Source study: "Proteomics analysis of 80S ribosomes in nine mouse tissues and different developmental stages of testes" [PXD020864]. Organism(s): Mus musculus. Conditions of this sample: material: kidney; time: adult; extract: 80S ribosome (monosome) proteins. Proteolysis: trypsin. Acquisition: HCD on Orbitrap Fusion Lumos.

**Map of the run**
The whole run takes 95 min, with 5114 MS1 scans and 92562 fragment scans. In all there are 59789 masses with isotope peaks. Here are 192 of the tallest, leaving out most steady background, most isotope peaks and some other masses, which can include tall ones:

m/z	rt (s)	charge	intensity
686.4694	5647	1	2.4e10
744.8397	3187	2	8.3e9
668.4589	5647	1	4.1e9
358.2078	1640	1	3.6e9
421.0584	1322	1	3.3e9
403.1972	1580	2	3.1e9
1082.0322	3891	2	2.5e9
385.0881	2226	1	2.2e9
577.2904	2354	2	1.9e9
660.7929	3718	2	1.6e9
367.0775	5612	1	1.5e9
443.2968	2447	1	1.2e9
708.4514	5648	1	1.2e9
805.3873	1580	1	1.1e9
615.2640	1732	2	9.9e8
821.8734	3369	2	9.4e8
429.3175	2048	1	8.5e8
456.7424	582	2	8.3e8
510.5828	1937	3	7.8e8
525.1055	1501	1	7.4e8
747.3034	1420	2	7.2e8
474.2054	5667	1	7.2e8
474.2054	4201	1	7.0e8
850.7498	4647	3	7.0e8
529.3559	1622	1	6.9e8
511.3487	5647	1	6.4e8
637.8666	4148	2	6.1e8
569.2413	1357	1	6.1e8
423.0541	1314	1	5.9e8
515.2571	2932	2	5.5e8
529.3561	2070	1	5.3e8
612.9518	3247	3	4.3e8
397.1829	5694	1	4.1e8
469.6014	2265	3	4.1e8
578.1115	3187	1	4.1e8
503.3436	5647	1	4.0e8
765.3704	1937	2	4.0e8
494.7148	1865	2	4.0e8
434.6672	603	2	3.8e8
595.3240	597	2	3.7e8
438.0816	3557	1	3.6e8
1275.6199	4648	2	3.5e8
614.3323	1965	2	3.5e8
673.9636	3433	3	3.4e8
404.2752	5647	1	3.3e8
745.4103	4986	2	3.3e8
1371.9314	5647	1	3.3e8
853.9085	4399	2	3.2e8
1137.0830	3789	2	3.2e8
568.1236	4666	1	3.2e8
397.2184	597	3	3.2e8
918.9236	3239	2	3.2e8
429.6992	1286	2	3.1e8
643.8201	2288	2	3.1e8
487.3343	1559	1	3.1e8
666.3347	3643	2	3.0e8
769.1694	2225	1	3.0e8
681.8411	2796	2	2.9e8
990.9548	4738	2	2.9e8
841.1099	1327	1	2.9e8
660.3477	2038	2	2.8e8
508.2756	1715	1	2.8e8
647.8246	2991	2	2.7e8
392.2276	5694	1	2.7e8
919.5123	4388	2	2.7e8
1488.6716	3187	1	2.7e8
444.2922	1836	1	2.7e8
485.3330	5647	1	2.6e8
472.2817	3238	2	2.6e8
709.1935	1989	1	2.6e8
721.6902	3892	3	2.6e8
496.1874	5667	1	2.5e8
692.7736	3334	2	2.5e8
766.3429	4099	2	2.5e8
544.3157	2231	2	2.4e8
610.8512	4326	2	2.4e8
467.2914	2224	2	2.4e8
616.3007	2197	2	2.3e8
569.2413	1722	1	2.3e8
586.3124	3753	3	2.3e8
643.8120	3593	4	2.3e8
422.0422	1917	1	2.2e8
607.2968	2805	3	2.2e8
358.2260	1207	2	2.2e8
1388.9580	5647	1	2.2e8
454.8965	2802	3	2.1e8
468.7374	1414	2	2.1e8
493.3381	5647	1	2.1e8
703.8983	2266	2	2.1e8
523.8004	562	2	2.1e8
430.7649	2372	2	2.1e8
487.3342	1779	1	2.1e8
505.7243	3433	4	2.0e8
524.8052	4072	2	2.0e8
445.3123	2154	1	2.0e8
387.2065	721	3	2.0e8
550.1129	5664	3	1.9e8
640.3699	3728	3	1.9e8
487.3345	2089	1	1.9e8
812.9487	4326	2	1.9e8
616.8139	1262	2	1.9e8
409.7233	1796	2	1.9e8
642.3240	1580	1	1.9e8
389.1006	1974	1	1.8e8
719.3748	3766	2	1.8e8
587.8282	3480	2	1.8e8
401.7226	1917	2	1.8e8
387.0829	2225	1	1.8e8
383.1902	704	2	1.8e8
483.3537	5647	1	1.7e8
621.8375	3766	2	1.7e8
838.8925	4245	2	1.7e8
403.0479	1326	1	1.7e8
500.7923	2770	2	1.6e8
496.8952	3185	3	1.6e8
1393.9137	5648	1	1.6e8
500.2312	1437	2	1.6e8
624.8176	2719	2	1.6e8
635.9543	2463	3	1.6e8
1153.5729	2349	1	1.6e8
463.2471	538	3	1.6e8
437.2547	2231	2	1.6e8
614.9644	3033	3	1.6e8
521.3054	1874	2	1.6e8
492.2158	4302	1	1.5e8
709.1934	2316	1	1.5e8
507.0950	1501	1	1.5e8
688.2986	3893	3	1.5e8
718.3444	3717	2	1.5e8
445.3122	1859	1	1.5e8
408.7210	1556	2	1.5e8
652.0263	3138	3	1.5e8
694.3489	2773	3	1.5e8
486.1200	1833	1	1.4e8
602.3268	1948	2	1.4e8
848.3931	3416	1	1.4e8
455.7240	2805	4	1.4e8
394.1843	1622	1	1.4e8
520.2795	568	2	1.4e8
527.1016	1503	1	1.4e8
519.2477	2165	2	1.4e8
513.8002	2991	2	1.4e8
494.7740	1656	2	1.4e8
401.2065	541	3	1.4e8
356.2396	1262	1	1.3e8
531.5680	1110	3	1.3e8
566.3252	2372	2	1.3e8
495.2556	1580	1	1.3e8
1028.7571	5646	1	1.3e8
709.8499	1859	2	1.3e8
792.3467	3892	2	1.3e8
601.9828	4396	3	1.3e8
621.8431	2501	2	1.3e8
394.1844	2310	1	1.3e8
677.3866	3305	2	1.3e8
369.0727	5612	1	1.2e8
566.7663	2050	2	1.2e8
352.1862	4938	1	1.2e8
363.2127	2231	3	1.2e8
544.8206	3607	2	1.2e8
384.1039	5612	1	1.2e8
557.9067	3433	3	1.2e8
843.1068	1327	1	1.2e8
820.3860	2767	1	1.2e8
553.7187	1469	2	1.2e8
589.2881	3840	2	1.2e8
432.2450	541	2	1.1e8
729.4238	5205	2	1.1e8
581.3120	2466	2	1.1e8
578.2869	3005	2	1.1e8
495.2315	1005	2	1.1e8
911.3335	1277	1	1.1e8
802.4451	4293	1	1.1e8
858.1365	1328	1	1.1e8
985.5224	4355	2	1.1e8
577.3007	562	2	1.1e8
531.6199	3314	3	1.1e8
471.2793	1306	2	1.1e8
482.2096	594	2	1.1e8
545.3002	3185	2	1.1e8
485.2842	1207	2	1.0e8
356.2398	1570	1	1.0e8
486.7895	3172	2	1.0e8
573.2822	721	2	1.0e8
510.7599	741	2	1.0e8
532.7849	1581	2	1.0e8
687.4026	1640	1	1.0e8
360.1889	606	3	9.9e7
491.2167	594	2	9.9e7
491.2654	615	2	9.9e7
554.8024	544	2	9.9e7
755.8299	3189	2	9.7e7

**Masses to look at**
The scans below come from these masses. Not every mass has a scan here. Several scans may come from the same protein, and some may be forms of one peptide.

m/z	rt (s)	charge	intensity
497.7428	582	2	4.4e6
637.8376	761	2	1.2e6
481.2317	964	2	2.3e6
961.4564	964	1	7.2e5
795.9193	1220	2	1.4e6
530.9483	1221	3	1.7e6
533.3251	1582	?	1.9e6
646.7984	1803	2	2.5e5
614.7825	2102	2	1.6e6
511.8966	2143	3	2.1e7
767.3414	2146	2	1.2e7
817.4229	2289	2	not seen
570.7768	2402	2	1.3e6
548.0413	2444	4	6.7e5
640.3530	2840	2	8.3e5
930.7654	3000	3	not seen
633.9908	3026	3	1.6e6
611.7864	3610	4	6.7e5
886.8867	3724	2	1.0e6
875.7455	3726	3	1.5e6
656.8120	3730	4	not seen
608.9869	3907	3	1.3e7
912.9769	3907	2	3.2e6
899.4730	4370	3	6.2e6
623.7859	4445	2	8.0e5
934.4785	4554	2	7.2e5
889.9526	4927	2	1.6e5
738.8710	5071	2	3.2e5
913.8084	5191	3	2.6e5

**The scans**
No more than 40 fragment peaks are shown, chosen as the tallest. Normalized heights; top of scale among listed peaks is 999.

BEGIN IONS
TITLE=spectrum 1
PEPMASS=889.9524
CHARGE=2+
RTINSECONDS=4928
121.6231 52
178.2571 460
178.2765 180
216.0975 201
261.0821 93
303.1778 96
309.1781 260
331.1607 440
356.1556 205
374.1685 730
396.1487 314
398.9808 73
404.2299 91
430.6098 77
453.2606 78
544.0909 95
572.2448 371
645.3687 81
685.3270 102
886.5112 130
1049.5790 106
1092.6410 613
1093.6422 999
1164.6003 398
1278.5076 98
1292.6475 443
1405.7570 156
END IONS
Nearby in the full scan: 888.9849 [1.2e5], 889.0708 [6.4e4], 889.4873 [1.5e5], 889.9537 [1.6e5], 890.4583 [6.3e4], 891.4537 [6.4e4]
Peptide candidates:
1. NTSAIQDYLQQLTGAR, firm
Assigned peaks: y3 = 303.18, y4 = 404.23, y6 = 645.37, y8 = 886.51, y9 = 1049.58, y10 = 1164.60, y11 = 1292.65, y12 = 1405.76, b2 = 216.10, b4 = 374.17, b4-H2O = 356.16

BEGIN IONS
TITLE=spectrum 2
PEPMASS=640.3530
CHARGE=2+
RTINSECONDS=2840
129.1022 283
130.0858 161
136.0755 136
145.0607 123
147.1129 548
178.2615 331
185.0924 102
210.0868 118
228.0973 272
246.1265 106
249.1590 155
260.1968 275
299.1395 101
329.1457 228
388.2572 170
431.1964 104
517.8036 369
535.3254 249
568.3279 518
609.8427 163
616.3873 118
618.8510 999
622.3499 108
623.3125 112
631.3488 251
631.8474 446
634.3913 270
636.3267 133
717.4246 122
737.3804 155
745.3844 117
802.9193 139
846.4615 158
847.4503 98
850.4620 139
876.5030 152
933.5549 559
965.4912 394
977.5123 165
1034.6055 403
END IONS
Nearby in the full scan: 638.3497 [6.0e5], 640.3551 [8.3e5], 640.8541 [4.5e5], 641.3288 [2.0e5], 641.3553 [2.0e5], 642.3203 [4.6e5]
Peptide candidates:
1. [Carbamyl]-TTTGNKVFGALK, good
Assigned peaks: y1 = 147.11, y2 = 260.20, y4 = 388.26, y5 = 535.33, y6 = 634.39, y9 = 933.55, y10 = 1034.61, y10²⁺ = 517.80, y11²⁺ = 568.33, b1 = 145.06, b7 = 745.38, y1-H2O = 129.10, y1-NH3 = 130.09, b2-H2O = 228.10, b3-H2O = 329.15, precursor-H2O²⁺ = 631.35, precursor-NH3²⁺ = 631.85

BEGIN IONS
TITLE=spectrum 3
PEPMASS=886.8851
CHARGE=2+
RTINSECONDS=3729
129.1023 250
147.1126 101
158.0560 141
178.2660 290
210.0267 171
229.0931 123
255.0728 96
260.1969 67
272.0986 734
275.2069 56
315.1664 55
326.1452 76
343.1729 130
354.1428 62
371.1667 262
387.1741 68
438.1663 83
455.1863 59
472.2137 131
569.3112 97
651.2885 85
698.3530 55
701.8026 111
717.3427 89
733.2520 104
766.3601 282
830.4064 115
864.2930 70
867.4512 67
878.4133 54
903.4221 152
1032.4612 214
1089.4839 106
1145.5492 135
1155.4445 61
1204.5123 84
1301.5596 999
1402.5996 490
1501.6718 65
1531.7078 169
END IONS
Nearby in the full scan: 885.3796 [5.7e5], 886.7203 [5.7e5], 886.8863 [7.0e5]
Peptide candidates:
1. [Carbamyl]-NNVTPDMMEEMYKK, fair
Assigned peaks: y1 = 147.11, y2 = 275.21, y4 = 569.31, y5 = 698.35, y8 = 1089.48, y9 = 1204.51, y10 = 1301.56, y10²⁺ = 651.29, y11 = 1402.60, y11²⁺ = 701.80, y12 = 1501.67, b1 = 158.06, b2 = 272.10, b3 = 371.17, b4 = 472.21, y1-H2O = 129.10, b2-NH3 = 255.07, b3-NH3 = 354.14, b4-NH3 = 455.19, a3 = 343.17, internal NVT = 315.17, internal PDMMEE = 733.25

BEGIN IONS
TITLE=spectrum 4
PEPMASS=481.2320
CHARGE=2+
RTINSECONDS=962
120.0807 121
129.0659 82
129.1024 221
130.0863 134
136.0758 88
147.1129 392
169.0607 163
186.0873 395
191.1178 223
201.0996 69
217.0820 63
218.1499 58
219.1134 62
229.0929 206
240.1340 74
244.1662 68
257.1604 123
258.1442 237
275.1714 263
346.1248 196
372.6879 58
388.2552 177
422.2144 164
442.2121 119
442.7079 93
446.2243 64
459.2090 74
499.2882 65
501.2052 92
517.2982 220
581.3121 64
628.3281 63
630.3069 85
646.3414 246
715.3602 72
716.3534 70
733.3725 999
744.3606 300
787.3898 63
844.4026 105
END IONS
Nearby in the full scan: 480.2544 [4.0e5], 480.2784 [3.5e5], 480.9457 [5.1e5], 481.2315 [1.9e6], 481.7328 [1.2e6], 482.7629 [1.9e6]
Peptide candidates:
1. [Carbamyl]-GQSEEIQK, good
Assigned peaks: y1 = 147.11, y2 = 275.17, y3 = 388.26, y4 = 517.30, y5 = 646.34, y6 = 733.37, b2 = 229.09, y1-H2O = 129.10, y1-NH3 = 130.09, y2-H2O = 257.16, y2-NH3 = 258.14, y4-H2O = 499.29, y5-H2O = 628.33, y6-H2O = 715.36, y6-NH3 = 716.35, y7-NH3 = 844.40, y7-H2O²⁺ = 422.21, a2 = 201.10, internal SE = 217.08, internal SEE = 346.12, internal SEEI = 459.21

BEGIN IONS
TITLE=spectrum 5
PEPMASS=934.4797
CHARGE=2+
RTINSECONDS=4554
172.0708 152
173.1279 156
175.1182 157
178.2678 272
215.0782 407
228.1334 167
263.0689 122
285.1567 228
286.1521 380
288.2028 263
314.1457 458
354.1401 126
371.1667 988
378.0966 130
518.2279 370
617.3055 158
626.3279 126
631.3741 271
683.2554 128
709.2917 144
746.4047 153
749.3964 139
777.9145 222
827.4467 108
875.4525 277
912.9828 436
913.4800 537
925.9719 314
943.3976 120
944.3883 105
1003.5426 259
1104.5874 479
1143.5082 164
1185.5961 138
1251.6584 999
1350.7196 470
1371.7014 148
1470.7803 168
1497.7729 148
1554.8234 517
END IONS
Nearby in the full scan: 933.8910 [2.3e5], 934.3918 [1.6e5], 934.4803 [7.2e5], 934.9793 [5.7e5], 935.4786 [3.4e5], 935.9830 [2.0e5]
Peptide candidates:
1. [Carbamyl]-GNVGFVFTKEDLTEIR, good
Assigned peaks: y1 = 175.12, y2 = 288.20, y5 = 631.37, y6 = 746.40, y7 = 875.45, y8 = 1003.54, y9 = 1104.59, y10 = 1251.66, y10²⁺ = 626.33, y11 = 1350.72, y12 = 1497.77, y12²⁺ = 749.40, y13 = 1554.82, y13²⁺ = 777.91, y14²⁺ = 827.45, b2 = 215.08, b3 = 314.15, b4 = 371.17, b5 = 518.23, b6 = 617.31, b4-NH3 = 354.14, a3 = 286.15, precursor-NH3²⁺ = 925.97

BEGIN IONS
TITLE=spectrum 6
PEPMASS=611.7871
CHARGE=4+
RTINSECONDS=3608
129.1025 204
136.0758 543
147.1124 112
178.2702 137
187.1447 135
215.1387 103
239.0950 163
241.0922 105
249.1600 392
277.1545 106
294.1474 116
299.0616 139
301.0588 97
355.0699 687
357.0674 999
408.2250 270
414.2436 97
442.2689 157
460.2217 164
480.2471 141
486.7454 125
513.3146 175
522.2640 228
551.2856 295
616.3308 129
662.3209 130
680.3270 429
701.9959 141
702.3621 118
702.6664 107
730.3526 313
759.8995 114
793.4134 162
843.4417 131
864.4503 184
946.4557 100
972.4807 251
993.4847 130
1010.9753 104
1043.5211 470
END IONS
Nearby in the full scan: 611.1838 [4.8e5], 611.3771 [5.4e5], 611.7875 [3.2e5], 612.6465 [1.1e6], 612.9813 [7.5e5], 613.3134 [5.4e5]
Peptide candidates:
1. YLM[Oxidation]EEDEDAYKKQFSQYIK, good
Assigned peaks: y1 = 147.11, y12²⁺ = 759.90, y15²⁺ = 946.46, y16²⁺ = 1010.98, b2 = 277.15, y1-H2O = 129.10, a2 = 249.16, Y immonium = 136.08
Probably mixed in: TIRPM[Oxidation]DIEAIEASVM[Oxidation]K, 3+, precursor 612.65. Ions: b2 = 215.14, y2 = 294.15, y4 = 480.25, y5 = 551.29, y6 = 680.33, b6 = 730.35, y7 = 793.41, b7 = 843.44, y8 = 864.45, b8 = 972.48, y9 = 993.48, b9 = 1043.52

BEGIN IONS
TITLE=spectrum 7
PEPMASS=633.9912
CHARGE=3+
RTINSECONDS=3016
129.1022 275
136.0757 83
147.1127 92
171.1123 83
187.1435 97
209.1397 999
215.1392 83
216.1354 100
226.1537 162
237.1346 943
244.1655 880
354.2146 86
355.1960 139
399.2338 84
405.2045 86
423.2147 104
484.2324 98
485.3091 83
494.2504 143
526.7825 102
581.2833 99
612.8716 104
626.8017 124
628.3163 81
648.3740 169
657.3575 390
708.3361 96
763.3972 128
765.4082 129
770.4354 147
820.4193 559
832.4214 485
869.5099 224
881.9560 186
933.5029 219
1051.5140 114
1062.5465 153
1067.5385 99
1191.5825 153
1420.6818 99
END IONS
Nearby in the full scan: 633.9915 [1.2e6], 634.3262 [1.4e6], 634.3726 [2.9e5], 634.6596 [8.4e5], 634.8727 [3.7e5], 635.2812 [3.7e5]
Peptide candidates:
1. HVWASKEELGDYLQPK, firm
Assigned peaks: y1 = 147.11, y2 = 244.17, y4 = 485.31, y5 = 648.37, y6 = 763.40, y7 = 820.42, y8 = 933.50, y9 = 1062.55, y10 = 1191.58, y14²⁺ = 832.42, y15²⁺ = 881.96, b2 = 237.13, b3 = 423.21, b4 = 494.25, b5 = 581.28, b6²⁺ = 355.20, b8²⁺ = 484.23, b11²⁺ = 626.80, b12²⁺ = 708.34, y1-H2O = 129.10, y2-H2O = 226.15, y3-H2O = 354.21, b3-H2O = 405.20, a2 = 209.14, precursor-NH3³⁺ = 628.32, internal LG = 171.11, internal SK = 216.14, Y immonium = 136.08

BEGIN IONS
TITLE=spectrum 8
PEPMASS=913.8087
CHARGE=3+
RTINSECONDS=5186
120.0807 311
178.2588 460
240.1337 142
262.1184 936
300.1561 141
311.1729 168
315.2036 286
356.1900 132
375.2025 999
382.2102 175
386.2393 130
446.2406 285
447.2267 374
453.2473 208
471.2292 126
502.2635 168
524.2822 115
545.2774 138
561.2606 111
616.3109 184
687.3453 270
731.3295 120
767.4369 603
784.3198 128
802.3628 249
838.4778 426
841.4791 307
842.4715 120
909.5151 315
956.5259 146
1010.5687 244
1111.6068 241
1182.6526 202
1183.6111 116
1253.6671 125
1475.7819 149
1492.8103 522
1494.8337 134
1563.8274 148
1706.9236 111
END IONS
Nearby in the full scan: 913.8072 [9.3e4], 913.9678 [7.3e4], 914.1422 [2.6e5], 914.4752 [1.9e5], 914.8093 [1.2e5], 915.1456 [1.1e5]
Peptide candidates:
1. [Carbamyl]-AFLADPSAFAAAAPAAAATTAAPAAAAAPAK, good
Assigned peaks: y3 = 315.20, y4 = 386.24, y9 = 767.44, y10 = 838.48, y11 = 909.52, y12 = 1010.57, y13 = 1111.61, y14 = 1182.65, y15 = 1253.67, y18 = 1492.81, y19 = 1563.83, b2 = 262.12, b3 = 375.20, b4 = 446.24, b5 = 561.26, y18-NH3 = 1475.78, internal AAP = 240.13, internal LAD = 300.16, internal AAAP = 311.17, internal PAAAA = 382.21, internal FLAD = 447.23, internal PAAAAA = 453.25, F immonium = 120.08

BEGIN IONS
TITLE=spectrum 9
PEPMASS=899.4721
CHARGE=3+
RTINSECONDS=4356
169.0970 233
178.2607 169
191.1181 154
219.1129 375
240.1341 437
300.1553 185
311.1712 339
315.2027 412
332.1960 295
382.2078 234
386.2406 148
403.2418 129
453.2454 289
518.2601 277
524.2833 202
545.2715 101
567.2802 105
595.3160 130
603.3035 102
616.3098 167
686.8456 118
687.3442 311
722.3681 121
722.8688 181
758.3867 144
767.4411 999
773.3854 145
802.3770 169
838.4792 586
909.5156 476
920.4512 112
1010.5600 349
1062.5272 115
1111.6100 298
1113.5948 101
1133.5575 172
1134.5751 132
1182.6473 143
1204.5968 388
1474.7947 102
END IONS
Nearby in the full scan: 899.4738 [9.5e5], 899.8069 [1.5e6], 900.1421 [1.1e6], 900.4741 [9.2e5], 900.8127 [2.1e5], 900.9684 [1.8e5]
Compared with scan 8, the neutral mass is about 43.01 Da lighter. Shared peaks include scan 8's y3, y4, y9, y10, y11, y12, y13 and y14. Shifted by that mass: that scan's b2 to 219.11, b3 to 332.20, b5 to 518.26.
Peptide candidates:
1. AFLADPSAFAAAAPAAAATTAAPAAAAAPAK, firm
Assigned peaks: y3 = 315.20, y4 = 386.24, y9 = 767.44, y10 = 838.48, y11 = 909.52, y12 = 1010.56, y13 = 1111.61, y14 = 1182.65, b2 = 219.11, b3 = 332.20, b5 = 518.26, b8 = 773.39, b9 = 920.45, b11 = 1062.53, b12 = 1133.56, b13 = 1204.60, y18-H2O = 1474.79, a2 = 191.12, internal AP = 169.10, internal AAP = 240.13, internal LAD = 300.16, internal AAAP = 311.17, internal PAAAA = 382.21, internal PAAAAA = 453.25, internal PSAFAA = 545.27

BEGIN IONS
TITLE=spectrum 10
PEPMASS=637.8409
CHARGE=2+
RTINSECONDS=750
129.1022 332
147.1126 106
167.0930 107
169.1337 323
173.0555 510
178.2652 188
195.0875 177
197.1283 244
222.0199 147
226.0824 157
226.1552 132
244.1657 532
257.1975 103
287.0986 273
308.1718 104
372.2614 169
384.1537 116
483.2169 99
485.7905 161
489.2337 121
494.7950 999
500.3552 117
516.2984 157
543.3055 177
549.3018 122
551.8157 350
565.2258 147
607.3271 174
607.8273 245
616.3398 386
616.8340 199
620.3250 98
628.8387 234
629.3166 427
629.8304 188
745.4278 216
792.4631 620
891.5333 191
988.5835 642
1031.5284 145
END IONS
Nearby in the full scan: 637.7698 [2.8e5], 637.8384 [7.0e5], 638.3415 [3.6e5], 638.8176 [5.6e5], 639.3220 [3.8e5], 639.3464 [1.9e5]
Peptide candidates:
1. [Carbamyl]-ENPVYEKKPK, good
Assigned peaks: y1 = 147.11, y2 = 244.17, y3 = 372.26, y4 = 500.36, y6 = 792.46, y7 = 891.53, y8 = 988.58, y8²⁺ = 494.80, y9²⁺ = 551.82, b1 = 173.06, b2 = 287.10, b3 = 384.15, b4 = 483.22, y1-H2O = 129.10, y2-H2O = 226.16, y8-H2O²⁺ = 485.79, y9-NH3²⁺ = 543.31, precursor-H2O²⁺ = 628.84, internal PV-CO = 169.13, internal PV = 197.13, internal KK = 257.20, internal PVYE = 489.23, internal YEKK = 549.30, internal PVYEKK = 745.43

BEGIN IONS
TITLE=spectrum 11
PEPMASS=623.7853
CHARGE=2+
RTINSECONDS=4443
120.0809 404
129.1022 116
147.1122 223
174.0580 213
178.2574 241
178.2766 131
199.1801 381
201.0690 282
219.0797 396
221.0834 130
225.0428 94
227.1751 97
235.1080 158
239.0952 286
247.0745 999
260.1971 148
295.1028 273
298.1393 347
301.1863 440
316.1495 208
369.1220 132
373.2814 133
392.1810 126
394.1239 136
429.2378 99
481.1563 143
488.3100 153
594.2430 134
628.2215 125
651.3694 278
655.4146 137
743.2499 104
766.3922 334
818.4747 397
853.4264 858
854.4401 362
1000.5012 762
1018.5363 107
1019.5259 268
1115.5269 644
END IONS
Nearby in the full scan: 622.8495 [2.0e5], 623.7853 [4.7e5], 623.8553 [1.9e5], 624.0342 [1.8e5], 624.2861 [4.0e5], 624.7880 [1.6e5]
Peptide candidates:
1. MDFSDYDLLK, firm
Assigned peaks: y1 = 147.11, y2 = 260.20, y3 = 373.28, y4 = 488.31, y5 = 651.37, y6 = 766.39, y7 = 853.43, y8 = 1000.50, y9 = 1115.53, b2 = 247.07, y1-H2O = 129.10, a2 = 219.08, internal LL-CO = 199.18, internal LL = 227.18, internal FS = 235.11, internal YDL = 392.18, internal DYD = 394.12, internal SDYD = 481.16, F immonium = 120.08

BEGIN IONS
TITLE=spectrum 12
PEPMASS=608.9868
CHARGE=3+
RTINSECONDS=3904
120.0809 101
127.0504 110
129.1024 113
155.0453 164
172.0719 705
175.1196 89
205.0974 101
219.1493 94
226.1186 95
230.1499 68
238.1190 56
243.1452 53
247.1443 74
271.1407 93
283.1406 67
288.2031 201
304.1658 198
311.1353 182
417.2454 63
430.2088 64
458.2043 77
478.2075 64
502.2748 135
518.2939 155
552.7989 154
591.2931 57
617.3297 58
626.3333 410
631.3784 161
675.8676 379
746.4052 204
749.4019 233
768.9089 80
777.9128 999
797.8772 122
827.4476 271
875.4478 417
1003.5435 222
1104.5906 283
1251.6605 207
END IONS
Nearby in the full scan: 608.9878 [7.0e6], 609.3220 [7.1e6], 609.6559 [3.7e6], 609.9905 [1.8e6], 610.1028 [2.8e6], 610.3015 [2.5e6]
Relative to scan 5, the neutral mass is about 43.01 Da lighter. The peaks in common include scan 5's y7, y8, y9, y10, y10²⁺, y12²⁺, y13²⁺ and y14²⁺. Shifted by that mass: scan 5's b2 to 172.07, b3 to 271.14.
Peptide candidates:
1. GNVGFVFTKEDLTEIR, firm
Assigned peaks: y1 = 175.12, y2 = 288.20, y3 = 417.25, y4 = 518.29, y5 = 631.38, y6 = 746.41, y7 = 875.45, y8 = 1003.54, y8²⁺ = 502.27, y9 = 1104.59, y9²⁺ = 552.80, y10 = 1251.66, y10²⁺ = 626.33, y11²⁺ = 675.87, y12²⁺ = 749.40, y13²⁺ = 777.91, y14²⁺ = 827.45, b2 = 172.07, b3 = 271.14, y10-H2O²⁺ = 617.33, y13-H2O²⁺ = 768.91, b2-NH3 = 155.05, b4-NH3 = 311.14, b5-NH3 = 458.20, a3 = 243.15, internal GF = 205.10, internal FV-CO = 219.15, internal TK = 230.15, internal FV = 247.14, internal VGF = 304.17, F immonium = 120.08

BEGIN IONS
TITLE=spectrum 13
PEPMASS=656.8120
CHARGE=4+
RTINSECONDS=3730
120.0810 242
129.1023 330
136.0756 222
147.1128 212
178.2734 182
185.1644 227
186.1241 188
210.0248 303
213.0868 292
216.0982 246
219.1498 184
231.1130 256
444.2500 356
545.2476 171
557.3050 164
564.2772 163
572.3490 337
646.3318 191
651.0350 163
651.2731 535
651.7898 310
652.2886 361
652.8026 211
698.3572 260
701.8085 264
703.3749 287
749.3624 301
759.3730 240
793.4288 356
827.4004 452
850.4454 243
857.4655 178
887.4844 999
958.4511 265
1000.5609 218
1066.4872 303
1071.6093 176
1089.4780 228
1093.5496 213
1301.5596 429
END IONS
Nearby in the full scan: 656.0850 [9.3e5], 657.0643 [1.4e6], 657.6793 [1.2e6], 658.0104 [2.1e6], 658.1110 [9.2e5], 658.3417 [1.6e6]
Peptide candidates:
1. QFSQYIKNNVTPDMMEEMYKK, good
Assigned peaks: y1 = 147.11, y5 = 698.36, y6 = 827.40, y7 = 958.45, y8 = 1089.48, y8²⁺ = 545.25, y10 = 1301.56, y10²⁺ = 651.27, y11²⁺ = 701.81, y1-H2O = 129.10, b6-H2O = 749.36, b13-H2O²⁺ = 759.37, F immonium = 120.08, Y immonium = 136.08

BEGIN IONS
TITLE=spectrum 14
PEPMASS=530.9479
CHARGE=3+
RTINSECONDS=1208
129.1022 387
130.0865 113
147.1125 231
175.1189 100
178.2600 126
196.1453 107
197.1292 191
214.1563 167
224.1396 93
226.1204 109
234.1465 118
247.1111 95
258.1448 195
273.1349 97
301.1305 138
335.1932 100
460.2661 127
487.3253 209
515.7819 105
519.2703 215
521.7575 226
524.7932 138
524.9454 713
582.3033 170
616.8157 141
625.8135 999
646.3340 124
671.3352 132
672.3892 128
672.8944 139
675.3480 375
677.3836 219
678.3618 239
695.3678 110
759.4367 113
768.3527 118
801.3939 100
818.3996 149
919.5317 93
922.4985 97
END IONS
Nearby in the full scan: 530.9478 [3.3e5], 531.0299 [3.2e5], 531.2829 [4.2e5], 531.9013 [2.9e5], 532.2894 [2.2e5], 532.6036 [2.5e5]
Peptide candidates:
1. QLVSDENKTQLTSK, firm
Assigned peaks: y1 = 147.11, y2 = 234.15, y3 = 335.19, y6 = 677.38, y8 = 919.53, y8²⁺ = 460.27, y9²⁺ = 524.79, y10²⁺ = 582.30, y11²⁺ = 625.81, y12²⁺ = 675.35, y1-H2O = 129.10, y1-NH3 = 130.09, y9-H2O²⁺ = 515.78, y11-H2O²⁺ = 616.82, b2-H2O = 224.14, b7-H2O = 768.35, a2 = 214.16, precursor-H2O³⁺ = 524.95

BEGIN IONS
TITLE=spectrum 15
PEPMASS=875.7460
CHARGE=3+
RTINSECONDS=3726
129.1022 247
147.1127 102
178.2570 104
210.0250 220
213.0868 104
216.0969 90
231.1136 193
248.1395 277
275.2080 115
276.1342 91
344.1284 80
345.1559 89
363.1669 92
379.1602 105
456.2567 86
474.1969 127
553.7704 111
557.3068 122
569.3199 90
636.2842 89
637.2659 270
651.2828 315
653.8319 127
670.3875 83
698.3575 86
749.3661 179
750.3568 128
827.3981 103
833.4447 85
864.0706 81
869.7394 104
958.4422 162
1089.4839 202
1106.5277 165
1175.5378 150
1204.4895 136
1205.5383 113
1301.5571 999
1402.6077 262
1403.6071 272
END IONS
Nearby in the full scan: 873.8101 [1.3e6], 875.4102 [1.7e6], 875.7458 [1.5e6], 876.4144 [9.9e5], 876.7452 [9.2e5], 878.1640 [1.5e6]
Peptide candidates:
1. QFSQYIKNNVTPDMMEEMYKK isolated at M+1, good
Assigned peaks: y1 = 147.11, y2 = 275.21, y4 = 569.32, y5 = 698.36, y6 = 827.40, y7 = 958.44, y8 = 1089.48, y10 = 1301.56, y10²⁺ = 651.28, y11 = 1402.61, b2 = 276.13, b3 = 363.17, y1-H2O = 129.10, b3-H2O = 345.16, b4-NH3 = 474.20, b5-H2O = 636.28, b5-NH3 = 637.27, b6-H2O = 749.37, b6-NH3 = 750.36, b9-NH3 = 1106.53, b9-NH3²⁺ = 553.77, b11-NH3²⁺ = 653.83, a2 = 248.14, precursor-NH3³⁺ = 869.74, internal PD = 213.09, internal SQ = 216.10, internal PDM = 344.13, internal SQY = 379.16, internal KNNV = 456.26, y11 isotope = 1403.61

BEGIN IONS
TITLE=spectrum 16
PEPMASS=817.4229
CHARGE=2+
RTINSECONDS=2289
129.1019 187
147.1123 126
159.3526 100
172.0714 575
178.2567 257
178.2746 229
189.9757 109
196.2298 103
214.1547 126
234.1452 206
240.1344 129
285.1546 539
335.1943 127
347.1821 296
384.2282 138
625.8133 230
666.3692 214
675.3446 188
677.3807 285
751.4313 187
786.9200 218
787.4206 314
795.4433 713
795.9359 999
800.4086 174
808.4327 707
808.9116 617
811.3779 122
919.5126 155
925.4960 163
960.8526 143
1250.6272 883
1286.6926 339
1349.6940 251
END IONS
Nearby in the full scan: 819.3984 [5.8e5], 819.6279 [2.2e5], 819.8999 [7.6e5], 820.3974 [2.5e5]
Against scan 14, the neutral mass is about 43.01 Da heavier. Recurring here: that scan's y1, y2, y3, y6, y8, y11²⁺ and y12²⁺.
Peptide candidates:
1. [Carbamyl]-QLVSDENKTQLTSK, good
Assigned peaks: y1 = 147.11, y2 = 234.15, y3 = 335.19, y6 = 677.38, y8 = 919.51, y11 = 1250.63, y11²⁺ = 625.81, y12 = 1349.69, y12²⁺ = 675.34, b1 = 172.07, b2 = 285.15, b3 = 384.23, y1-H2O = 129.10, precursor-H2O²⁺ = 808.43, precursor-NH3²⁺ = 808.91

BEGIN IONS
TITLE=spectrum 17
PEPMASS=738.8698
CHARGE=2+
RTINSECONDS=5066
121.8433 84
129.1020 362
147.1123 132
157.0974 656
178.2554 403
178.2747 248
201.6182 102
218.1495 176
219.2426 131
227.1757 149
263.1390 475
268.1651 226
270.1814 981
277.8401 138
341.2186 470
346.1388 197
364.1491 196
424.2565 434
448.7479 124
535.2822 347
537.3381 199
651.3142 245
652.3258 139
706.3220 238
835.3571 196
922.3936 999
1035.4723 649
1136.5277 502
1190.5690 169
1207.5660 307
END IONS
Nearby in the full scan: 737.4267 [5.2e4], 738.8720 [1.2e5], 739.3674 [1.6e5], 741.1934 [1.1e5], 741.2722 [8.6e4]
Peptide candidates:
1. [Carbamyl]-ILATLSENNMEAK, good
Assigned peaks: y1 = 147.11, y2 = 218.15, y6 = 706.32, y7 = 835.36, y8 = 922.39, y9 = 1035.47, y10 = 1136.53, y11 = 1207.57, b1 = 157.10, b2 = 270.18, b3 = 341.22, b4-H2O = 424.26, b5-H2O = 537.34, a1 = 129.10

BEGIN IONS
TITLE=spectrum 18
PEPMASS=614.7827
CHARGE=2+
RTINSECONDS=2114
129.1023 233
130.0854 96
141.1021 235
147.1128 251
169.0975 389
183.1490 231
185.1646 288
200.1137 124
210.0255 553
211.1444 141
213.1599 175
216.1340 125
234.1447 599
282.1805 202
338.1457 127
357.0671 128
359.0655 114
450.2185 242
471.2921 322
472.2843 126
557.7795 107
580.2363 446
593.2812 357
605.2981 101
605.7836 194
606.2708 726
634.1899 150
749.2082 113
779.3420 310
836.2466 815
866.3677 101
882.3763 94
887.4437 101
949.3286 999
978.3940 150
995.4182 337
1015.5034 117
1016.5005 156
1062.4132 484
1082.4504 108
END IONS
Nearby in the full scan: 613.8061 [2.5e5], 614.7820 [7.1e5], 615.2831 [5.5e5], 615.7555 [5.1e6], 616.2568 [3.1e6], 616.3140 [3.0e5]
Peptide candidates:
1. [Carbamyl]-RFPGYDSESK, good
Assigned peaks: y1 = 147.11, y2 = 234.14, y4 = 450.22, y8 = 882.38, b1 = 200.11, b6 = 779.34, b7 = 866.37, b8 = 995.42, b9 = 1082.45, y1-H2O = 129.10, y1-NH3 = 130.09, y2-H2O = 216.13, b8-NH3 = 978.39, precursor-H2O²⁺ = 605.78, precursor-NH3²⁺ = 606.27

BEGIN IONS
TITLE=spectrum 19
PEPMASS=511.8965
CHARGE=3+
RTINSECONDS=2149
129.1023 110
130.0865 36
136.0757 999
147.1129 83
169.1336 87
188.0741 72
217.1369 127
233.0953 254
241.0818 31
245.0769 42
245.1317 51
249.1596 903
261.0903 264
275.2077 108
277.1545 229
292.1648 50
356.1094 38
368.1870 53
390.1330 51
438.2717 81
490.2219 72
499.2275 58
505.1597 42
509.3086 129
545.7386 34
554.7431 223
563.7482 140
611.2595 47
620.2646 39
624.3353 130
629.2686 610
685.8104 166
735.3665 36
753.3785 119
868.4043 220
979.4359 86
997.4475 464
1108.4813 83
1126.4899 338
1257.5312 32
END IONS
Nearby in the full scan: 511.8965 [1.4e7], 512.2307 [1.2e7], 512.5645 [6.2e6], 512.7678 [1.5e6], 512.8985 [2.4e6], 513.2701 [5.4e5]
Peptide candidates:
1. YLMEEDEDAYKK, firm
Assigned peaks: y1 = 147.11, y2 = 275.21, y3 = 438.27, y4 = 509.31, y5 = 624.34, y6 = 753.38, y7 = 868.40, y8 = 997.45, y8²⁺ = 499.23, y9 = 1126.49, y9²⁺ = 563.75, y10 = 1257.53, y10²⁺ = 629.27, y11²⁺ = 685.81, b2 = 277.15, y1-H2O = 129.10, y1-NH3 = 130.09, y6-H2O = 735.37, y6-H2O²⁺ = 368.19, y8-H2O = 979.44, y8-H2O²⁺ = 490.22, y9-H2O = 1108.48, y9-H2O²⁺ = 554.74, y10-H2O²⁺ = 620.26, a2 = 249.16, internal LM-CO = 217.14, internal ME-CO = 233.10, internal ED = 245.08, internal LM = 245.13, internal ME = 261.09, internal YK = 292.16, internal MEE = 390.13, internal MEED = 505.16, Y immonium = 136.08

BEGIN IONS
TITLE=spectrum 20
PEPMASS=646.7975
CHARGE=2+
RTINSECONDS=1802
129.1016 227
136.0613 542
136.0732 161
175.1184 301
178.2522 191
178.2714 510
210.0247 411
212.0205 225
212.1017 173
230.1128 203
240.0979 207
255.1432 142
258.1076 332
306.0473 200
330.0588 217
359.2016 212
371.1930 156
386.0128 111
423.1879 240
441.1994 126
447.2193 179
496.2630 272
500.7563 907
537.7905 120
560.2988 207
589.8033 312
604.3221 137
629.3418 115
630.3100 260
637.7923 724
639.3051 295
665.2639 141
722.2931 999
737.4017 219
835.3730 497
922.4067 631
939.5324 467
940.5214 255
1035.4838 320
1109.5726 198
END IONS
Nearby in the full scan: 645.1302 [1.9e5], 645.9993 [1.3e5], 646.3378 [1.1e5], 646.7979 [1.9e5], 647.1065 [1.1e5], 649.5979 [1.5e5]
Peptide candidates:
1. QELSIGTNC[Carbamidomethyl]DR, firm
Assigned peaks: y1 = 175.12, y5 = 665.26, y6 = 722.29, y7 = 835.37, y8 = 922.41, y9 = 1035.48, b2 = 258.11, b3 = 371.19, b2-H2O = 240.10, b4-NH3 = 441.20, a2 = 230.11, precursor-H2O²⁺ = 637.79

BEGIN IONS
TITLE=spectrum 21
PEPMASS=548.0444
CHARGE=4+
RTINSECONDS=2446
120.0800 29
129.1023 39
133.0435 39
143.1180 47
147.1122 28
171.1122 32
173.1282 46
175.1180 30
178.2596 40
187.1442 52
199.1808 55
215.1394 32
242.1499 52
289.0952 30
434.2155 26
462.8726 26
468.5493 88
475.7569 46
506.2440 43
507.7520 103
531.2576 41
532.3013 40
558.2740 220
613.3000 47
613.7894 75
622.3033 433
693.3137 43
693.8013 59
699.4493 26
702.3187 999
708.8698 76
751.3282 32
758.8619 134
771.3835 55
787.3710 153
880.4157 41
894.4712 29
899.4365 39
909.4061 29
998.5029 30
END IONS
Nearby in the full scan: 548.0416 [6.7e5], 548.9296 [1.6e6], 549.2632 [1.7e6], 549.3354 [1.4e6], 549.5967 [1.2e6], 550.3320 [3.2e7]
Peptide candidates:
1. DGQKHAVTLLQVQDC[Carbamidomethyl]HVLK, good
Assigned peaks: y1 = 147.11, y6 = 771.38, y7 = 899.44, y8 = 998.50, b9²⁺ = 475.76, b10²⁺ = 532.30, y1-H2O = 129.10, C(cam) immonium = 133.04

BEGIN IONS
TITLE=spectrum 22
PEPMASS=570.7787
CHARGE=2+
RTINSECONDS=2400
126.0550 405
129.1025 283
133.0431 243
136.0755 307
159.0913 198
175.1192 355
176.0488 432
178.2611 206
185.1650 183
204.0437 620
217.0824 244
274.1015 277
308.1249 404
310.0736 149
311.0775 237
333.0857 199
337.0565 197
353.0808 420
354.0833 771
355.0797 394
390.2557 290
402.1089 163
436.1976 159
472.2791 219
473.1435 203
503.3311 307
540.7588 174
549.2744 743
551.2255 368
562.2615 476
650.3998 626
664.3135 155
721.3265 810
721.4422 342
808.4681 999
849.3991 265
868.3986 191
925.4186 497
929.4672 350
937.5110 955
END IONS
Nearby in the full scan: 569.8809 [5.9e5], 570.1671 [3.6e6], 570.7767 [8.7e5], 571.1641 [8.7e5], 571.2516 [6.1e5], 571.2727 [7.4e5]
Peptide candidates:
1. [Carbamyl]-C[Carbamidomethyl]ESAFLSKR, good
Assigned peaks: y1 = 175.12, y4 = 503.33, y5 = 650.40, y6 = 721.44, y7 = 808.47, y8 = 937.51, b1 = 204.04, b2 = 333.09, b3-H2O = 402.11, b4-H2O = 473.14, a1 = 176.05, precursor-NH3²⁺ = 562.26, C(cam) immonium = 133.04

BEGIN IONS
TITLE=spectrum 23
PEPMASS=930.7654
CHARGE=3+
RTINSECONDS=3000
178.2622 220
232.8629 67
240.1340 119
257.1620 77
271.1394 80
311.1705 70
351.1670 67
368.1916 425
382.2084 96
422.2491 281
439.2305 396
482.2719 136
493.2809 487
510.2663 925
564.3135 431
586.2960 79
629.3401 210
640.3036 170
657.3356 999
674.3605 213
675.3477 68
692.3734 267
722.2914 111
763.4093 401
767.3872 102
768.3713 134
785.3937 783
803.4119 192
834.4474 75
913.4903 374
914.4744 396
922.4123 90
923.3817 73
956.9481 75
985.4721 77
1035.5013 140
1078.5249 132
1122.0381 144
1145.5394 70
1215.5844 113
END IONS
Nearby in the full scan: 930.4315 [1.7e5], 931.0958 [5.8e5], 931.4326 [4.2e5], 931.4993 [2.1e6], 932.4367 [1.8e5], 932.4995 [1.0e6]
Against scan 20, the neutral mass is about 1497.69 Da heavier. Recurring here: scan 20's y6, y8 and y9.
Peptide candidates:
1. GSGC[Carbamidomethyl]WSSVGNIHAGKQELSIGTNC[Carbamidomethyl]DR, tentative
Assigned peaks: y6 = 722.29, y8 = 922.41, y9 = 1035.50, y18²⁺ = 985.47, y20²⁺ = 1078.52, y21²⁺ = 1122.04

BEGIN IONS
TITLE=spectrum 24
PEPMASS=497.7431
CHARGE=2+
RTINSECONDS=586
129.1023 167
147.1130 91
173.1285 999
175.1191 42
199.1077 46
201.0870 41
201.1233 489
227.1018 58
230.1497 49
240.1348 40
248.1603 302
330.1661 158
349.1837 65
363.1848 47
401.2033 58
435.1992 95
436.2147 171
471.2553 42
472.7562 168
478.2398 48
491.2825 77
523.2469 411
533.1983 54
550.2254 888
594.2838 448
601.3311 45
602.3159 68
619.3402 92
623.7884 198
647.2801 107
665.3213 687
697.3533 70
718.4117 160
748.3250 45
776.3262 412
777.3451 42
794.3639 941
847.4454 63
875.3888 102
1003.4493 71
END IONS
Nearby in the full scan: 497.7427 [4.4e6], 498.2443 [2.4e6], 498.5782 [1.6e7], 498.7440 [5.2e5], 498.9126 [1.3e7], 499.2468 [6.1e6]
Peptide candidates:
1. SLEAASSSSR, firm
Assigned peaks: y1 = 175.12, y3 = 349.18, y4 = 436.21, y5 = 523.25, y6 = 594.28, y7 = 665.32, y8 = 794.36, b2 = 201.12, b3 = 330.17, b4 = 401.20, a2 = 173.13, internal EA = 201.09

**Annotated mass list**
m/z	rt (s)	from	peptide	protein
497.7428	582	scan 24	SLEAASSSSR	Mrpl46
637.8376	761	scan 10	[Carbamyl]-ENPVYEKKPK	Rpl5
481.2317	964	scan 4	[Carbamyl]-GQSEEIQK	Rpl24
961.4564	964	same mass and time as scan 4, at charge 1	[Carbamyl]-GQSEEIQK	Rpl24
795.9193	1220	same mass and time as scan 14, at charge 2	QLVSDENKTQLTSK	Mrpl3
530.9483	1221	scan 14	QLVSDENKTQLTSK	Mrpl3
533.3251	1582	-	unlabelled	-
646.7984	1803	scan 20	QELSIGTNC[Carbamidomethyl]DR	Mep1b
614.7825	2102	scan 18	[Carbamyl]-RFPGYDSESK	Rpl5
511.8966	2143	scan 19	YLMEEDEDAYKK	Rpl5
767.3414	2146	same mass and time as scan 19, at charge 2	YLMEEDEDAYKK	Rpl5
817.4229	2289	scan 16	[Carbamyl]-QLVSDENKTQLTSK	Mrpl3
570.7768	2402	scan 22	[Carbamyl]-C[Carbamidomethyl]ESAFLSKR	Rpl24
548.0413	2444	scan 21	DGQKHAVTLLQVQDC[Carbamidomethyl]HVLK	Mrpl3
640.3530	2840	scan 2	[Carbamyl]-TTTGNKVFGALK	Rpl5
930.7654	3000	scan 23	GSGC[Carbamidomethyl]WSSVGNIHAGKQELSIGTNC[Carbamidomethyl]DR (uncertain)	Mep1b, if the peptide is right
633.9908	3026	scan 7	HVWASKEELGDYLQPK	Mrpl46
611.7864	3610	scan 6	YLM[Oxidation]EEDEDAYKKQFSQYIK	Rpl5
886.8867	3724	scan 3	[Carbamyl]-NNVTPDMMEEMYKK (uncertain)	Rpl5, if the peptide is right
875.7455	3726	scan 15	QFSQYIKNNVTPDMMEEMYKK isolated at M+1	Rpl5
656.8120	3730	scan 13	QFSQYIKNNVTPDMMEEMYKK	Rpl5
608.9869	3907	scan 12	GNVGFVFTKEDLTEIR	Rplp0
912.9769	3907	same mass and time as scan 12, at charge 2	GNVGFVFTKEDLTEIR	Rplp0
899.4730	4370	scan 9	AFLADPSAFAAAAPAAAATTAAPAAAAAPAK	Rplp0
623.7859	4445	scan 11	MDFSDYDLLK	Mep1b
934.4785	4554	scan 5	[Carbamyl]-GNVGFVFTKEDLTEIR	Rplp0
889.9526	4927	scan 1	NTSAIQDYLQQLTGAR	Glrx
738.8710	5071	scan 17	[Carbamyl]-ILATLSENNMEAK	Mrpl46
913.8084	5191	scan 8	[Carbamyl]-AFLADPSAFAAAAPAAAATTAAPAAAAAPAK	Rplp0

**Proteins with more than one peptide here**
- Scans 2, 6, 10, 13, 15, 18 and 19: 6 peptides of Large ribosomal subunit protein uL18 (Rpl5, P47962). These scans cover residues 153-164, 179-188, 210-242 and 249-258 of its 297 residues. Scan 3 may belong here too.
- Scans 4 and 22: 2 peptides of Large ribosomal subunit protein eL24 (Rpl24, Q8BP67). These scans cover residues 36-44 and 62-69 of its 157 residues.
- Scans 5, 8, 9 and 12: 2 peptides of Large ribosomal subunit protein uL10 (Rplp0, P14869). These scans cover residues 84-99 and 267-297 of its 317 residues.
- Scans 7, 17 and 24: 3 peptides of Large ribosomal subunit protein mL46 (Mrpl46, Q9EQI8). These scans cover residues 31-40, 189-201 and 250-265 of its 283 residues.
- Scans 11 and 20: 2 peptides of Meprin A subunit beta (Mep1b, Q61847). These scans cover residues 137-147 and 240-249 of its 704 residues. Scan 23 may belong here too.
- Scans 14, 16 and 21: 2 peptides of Large ribosomal subunit protein uL3m (Mrpl3, Q99N95). These scans cover residues 63-76 and 113-131 of its 348 residues.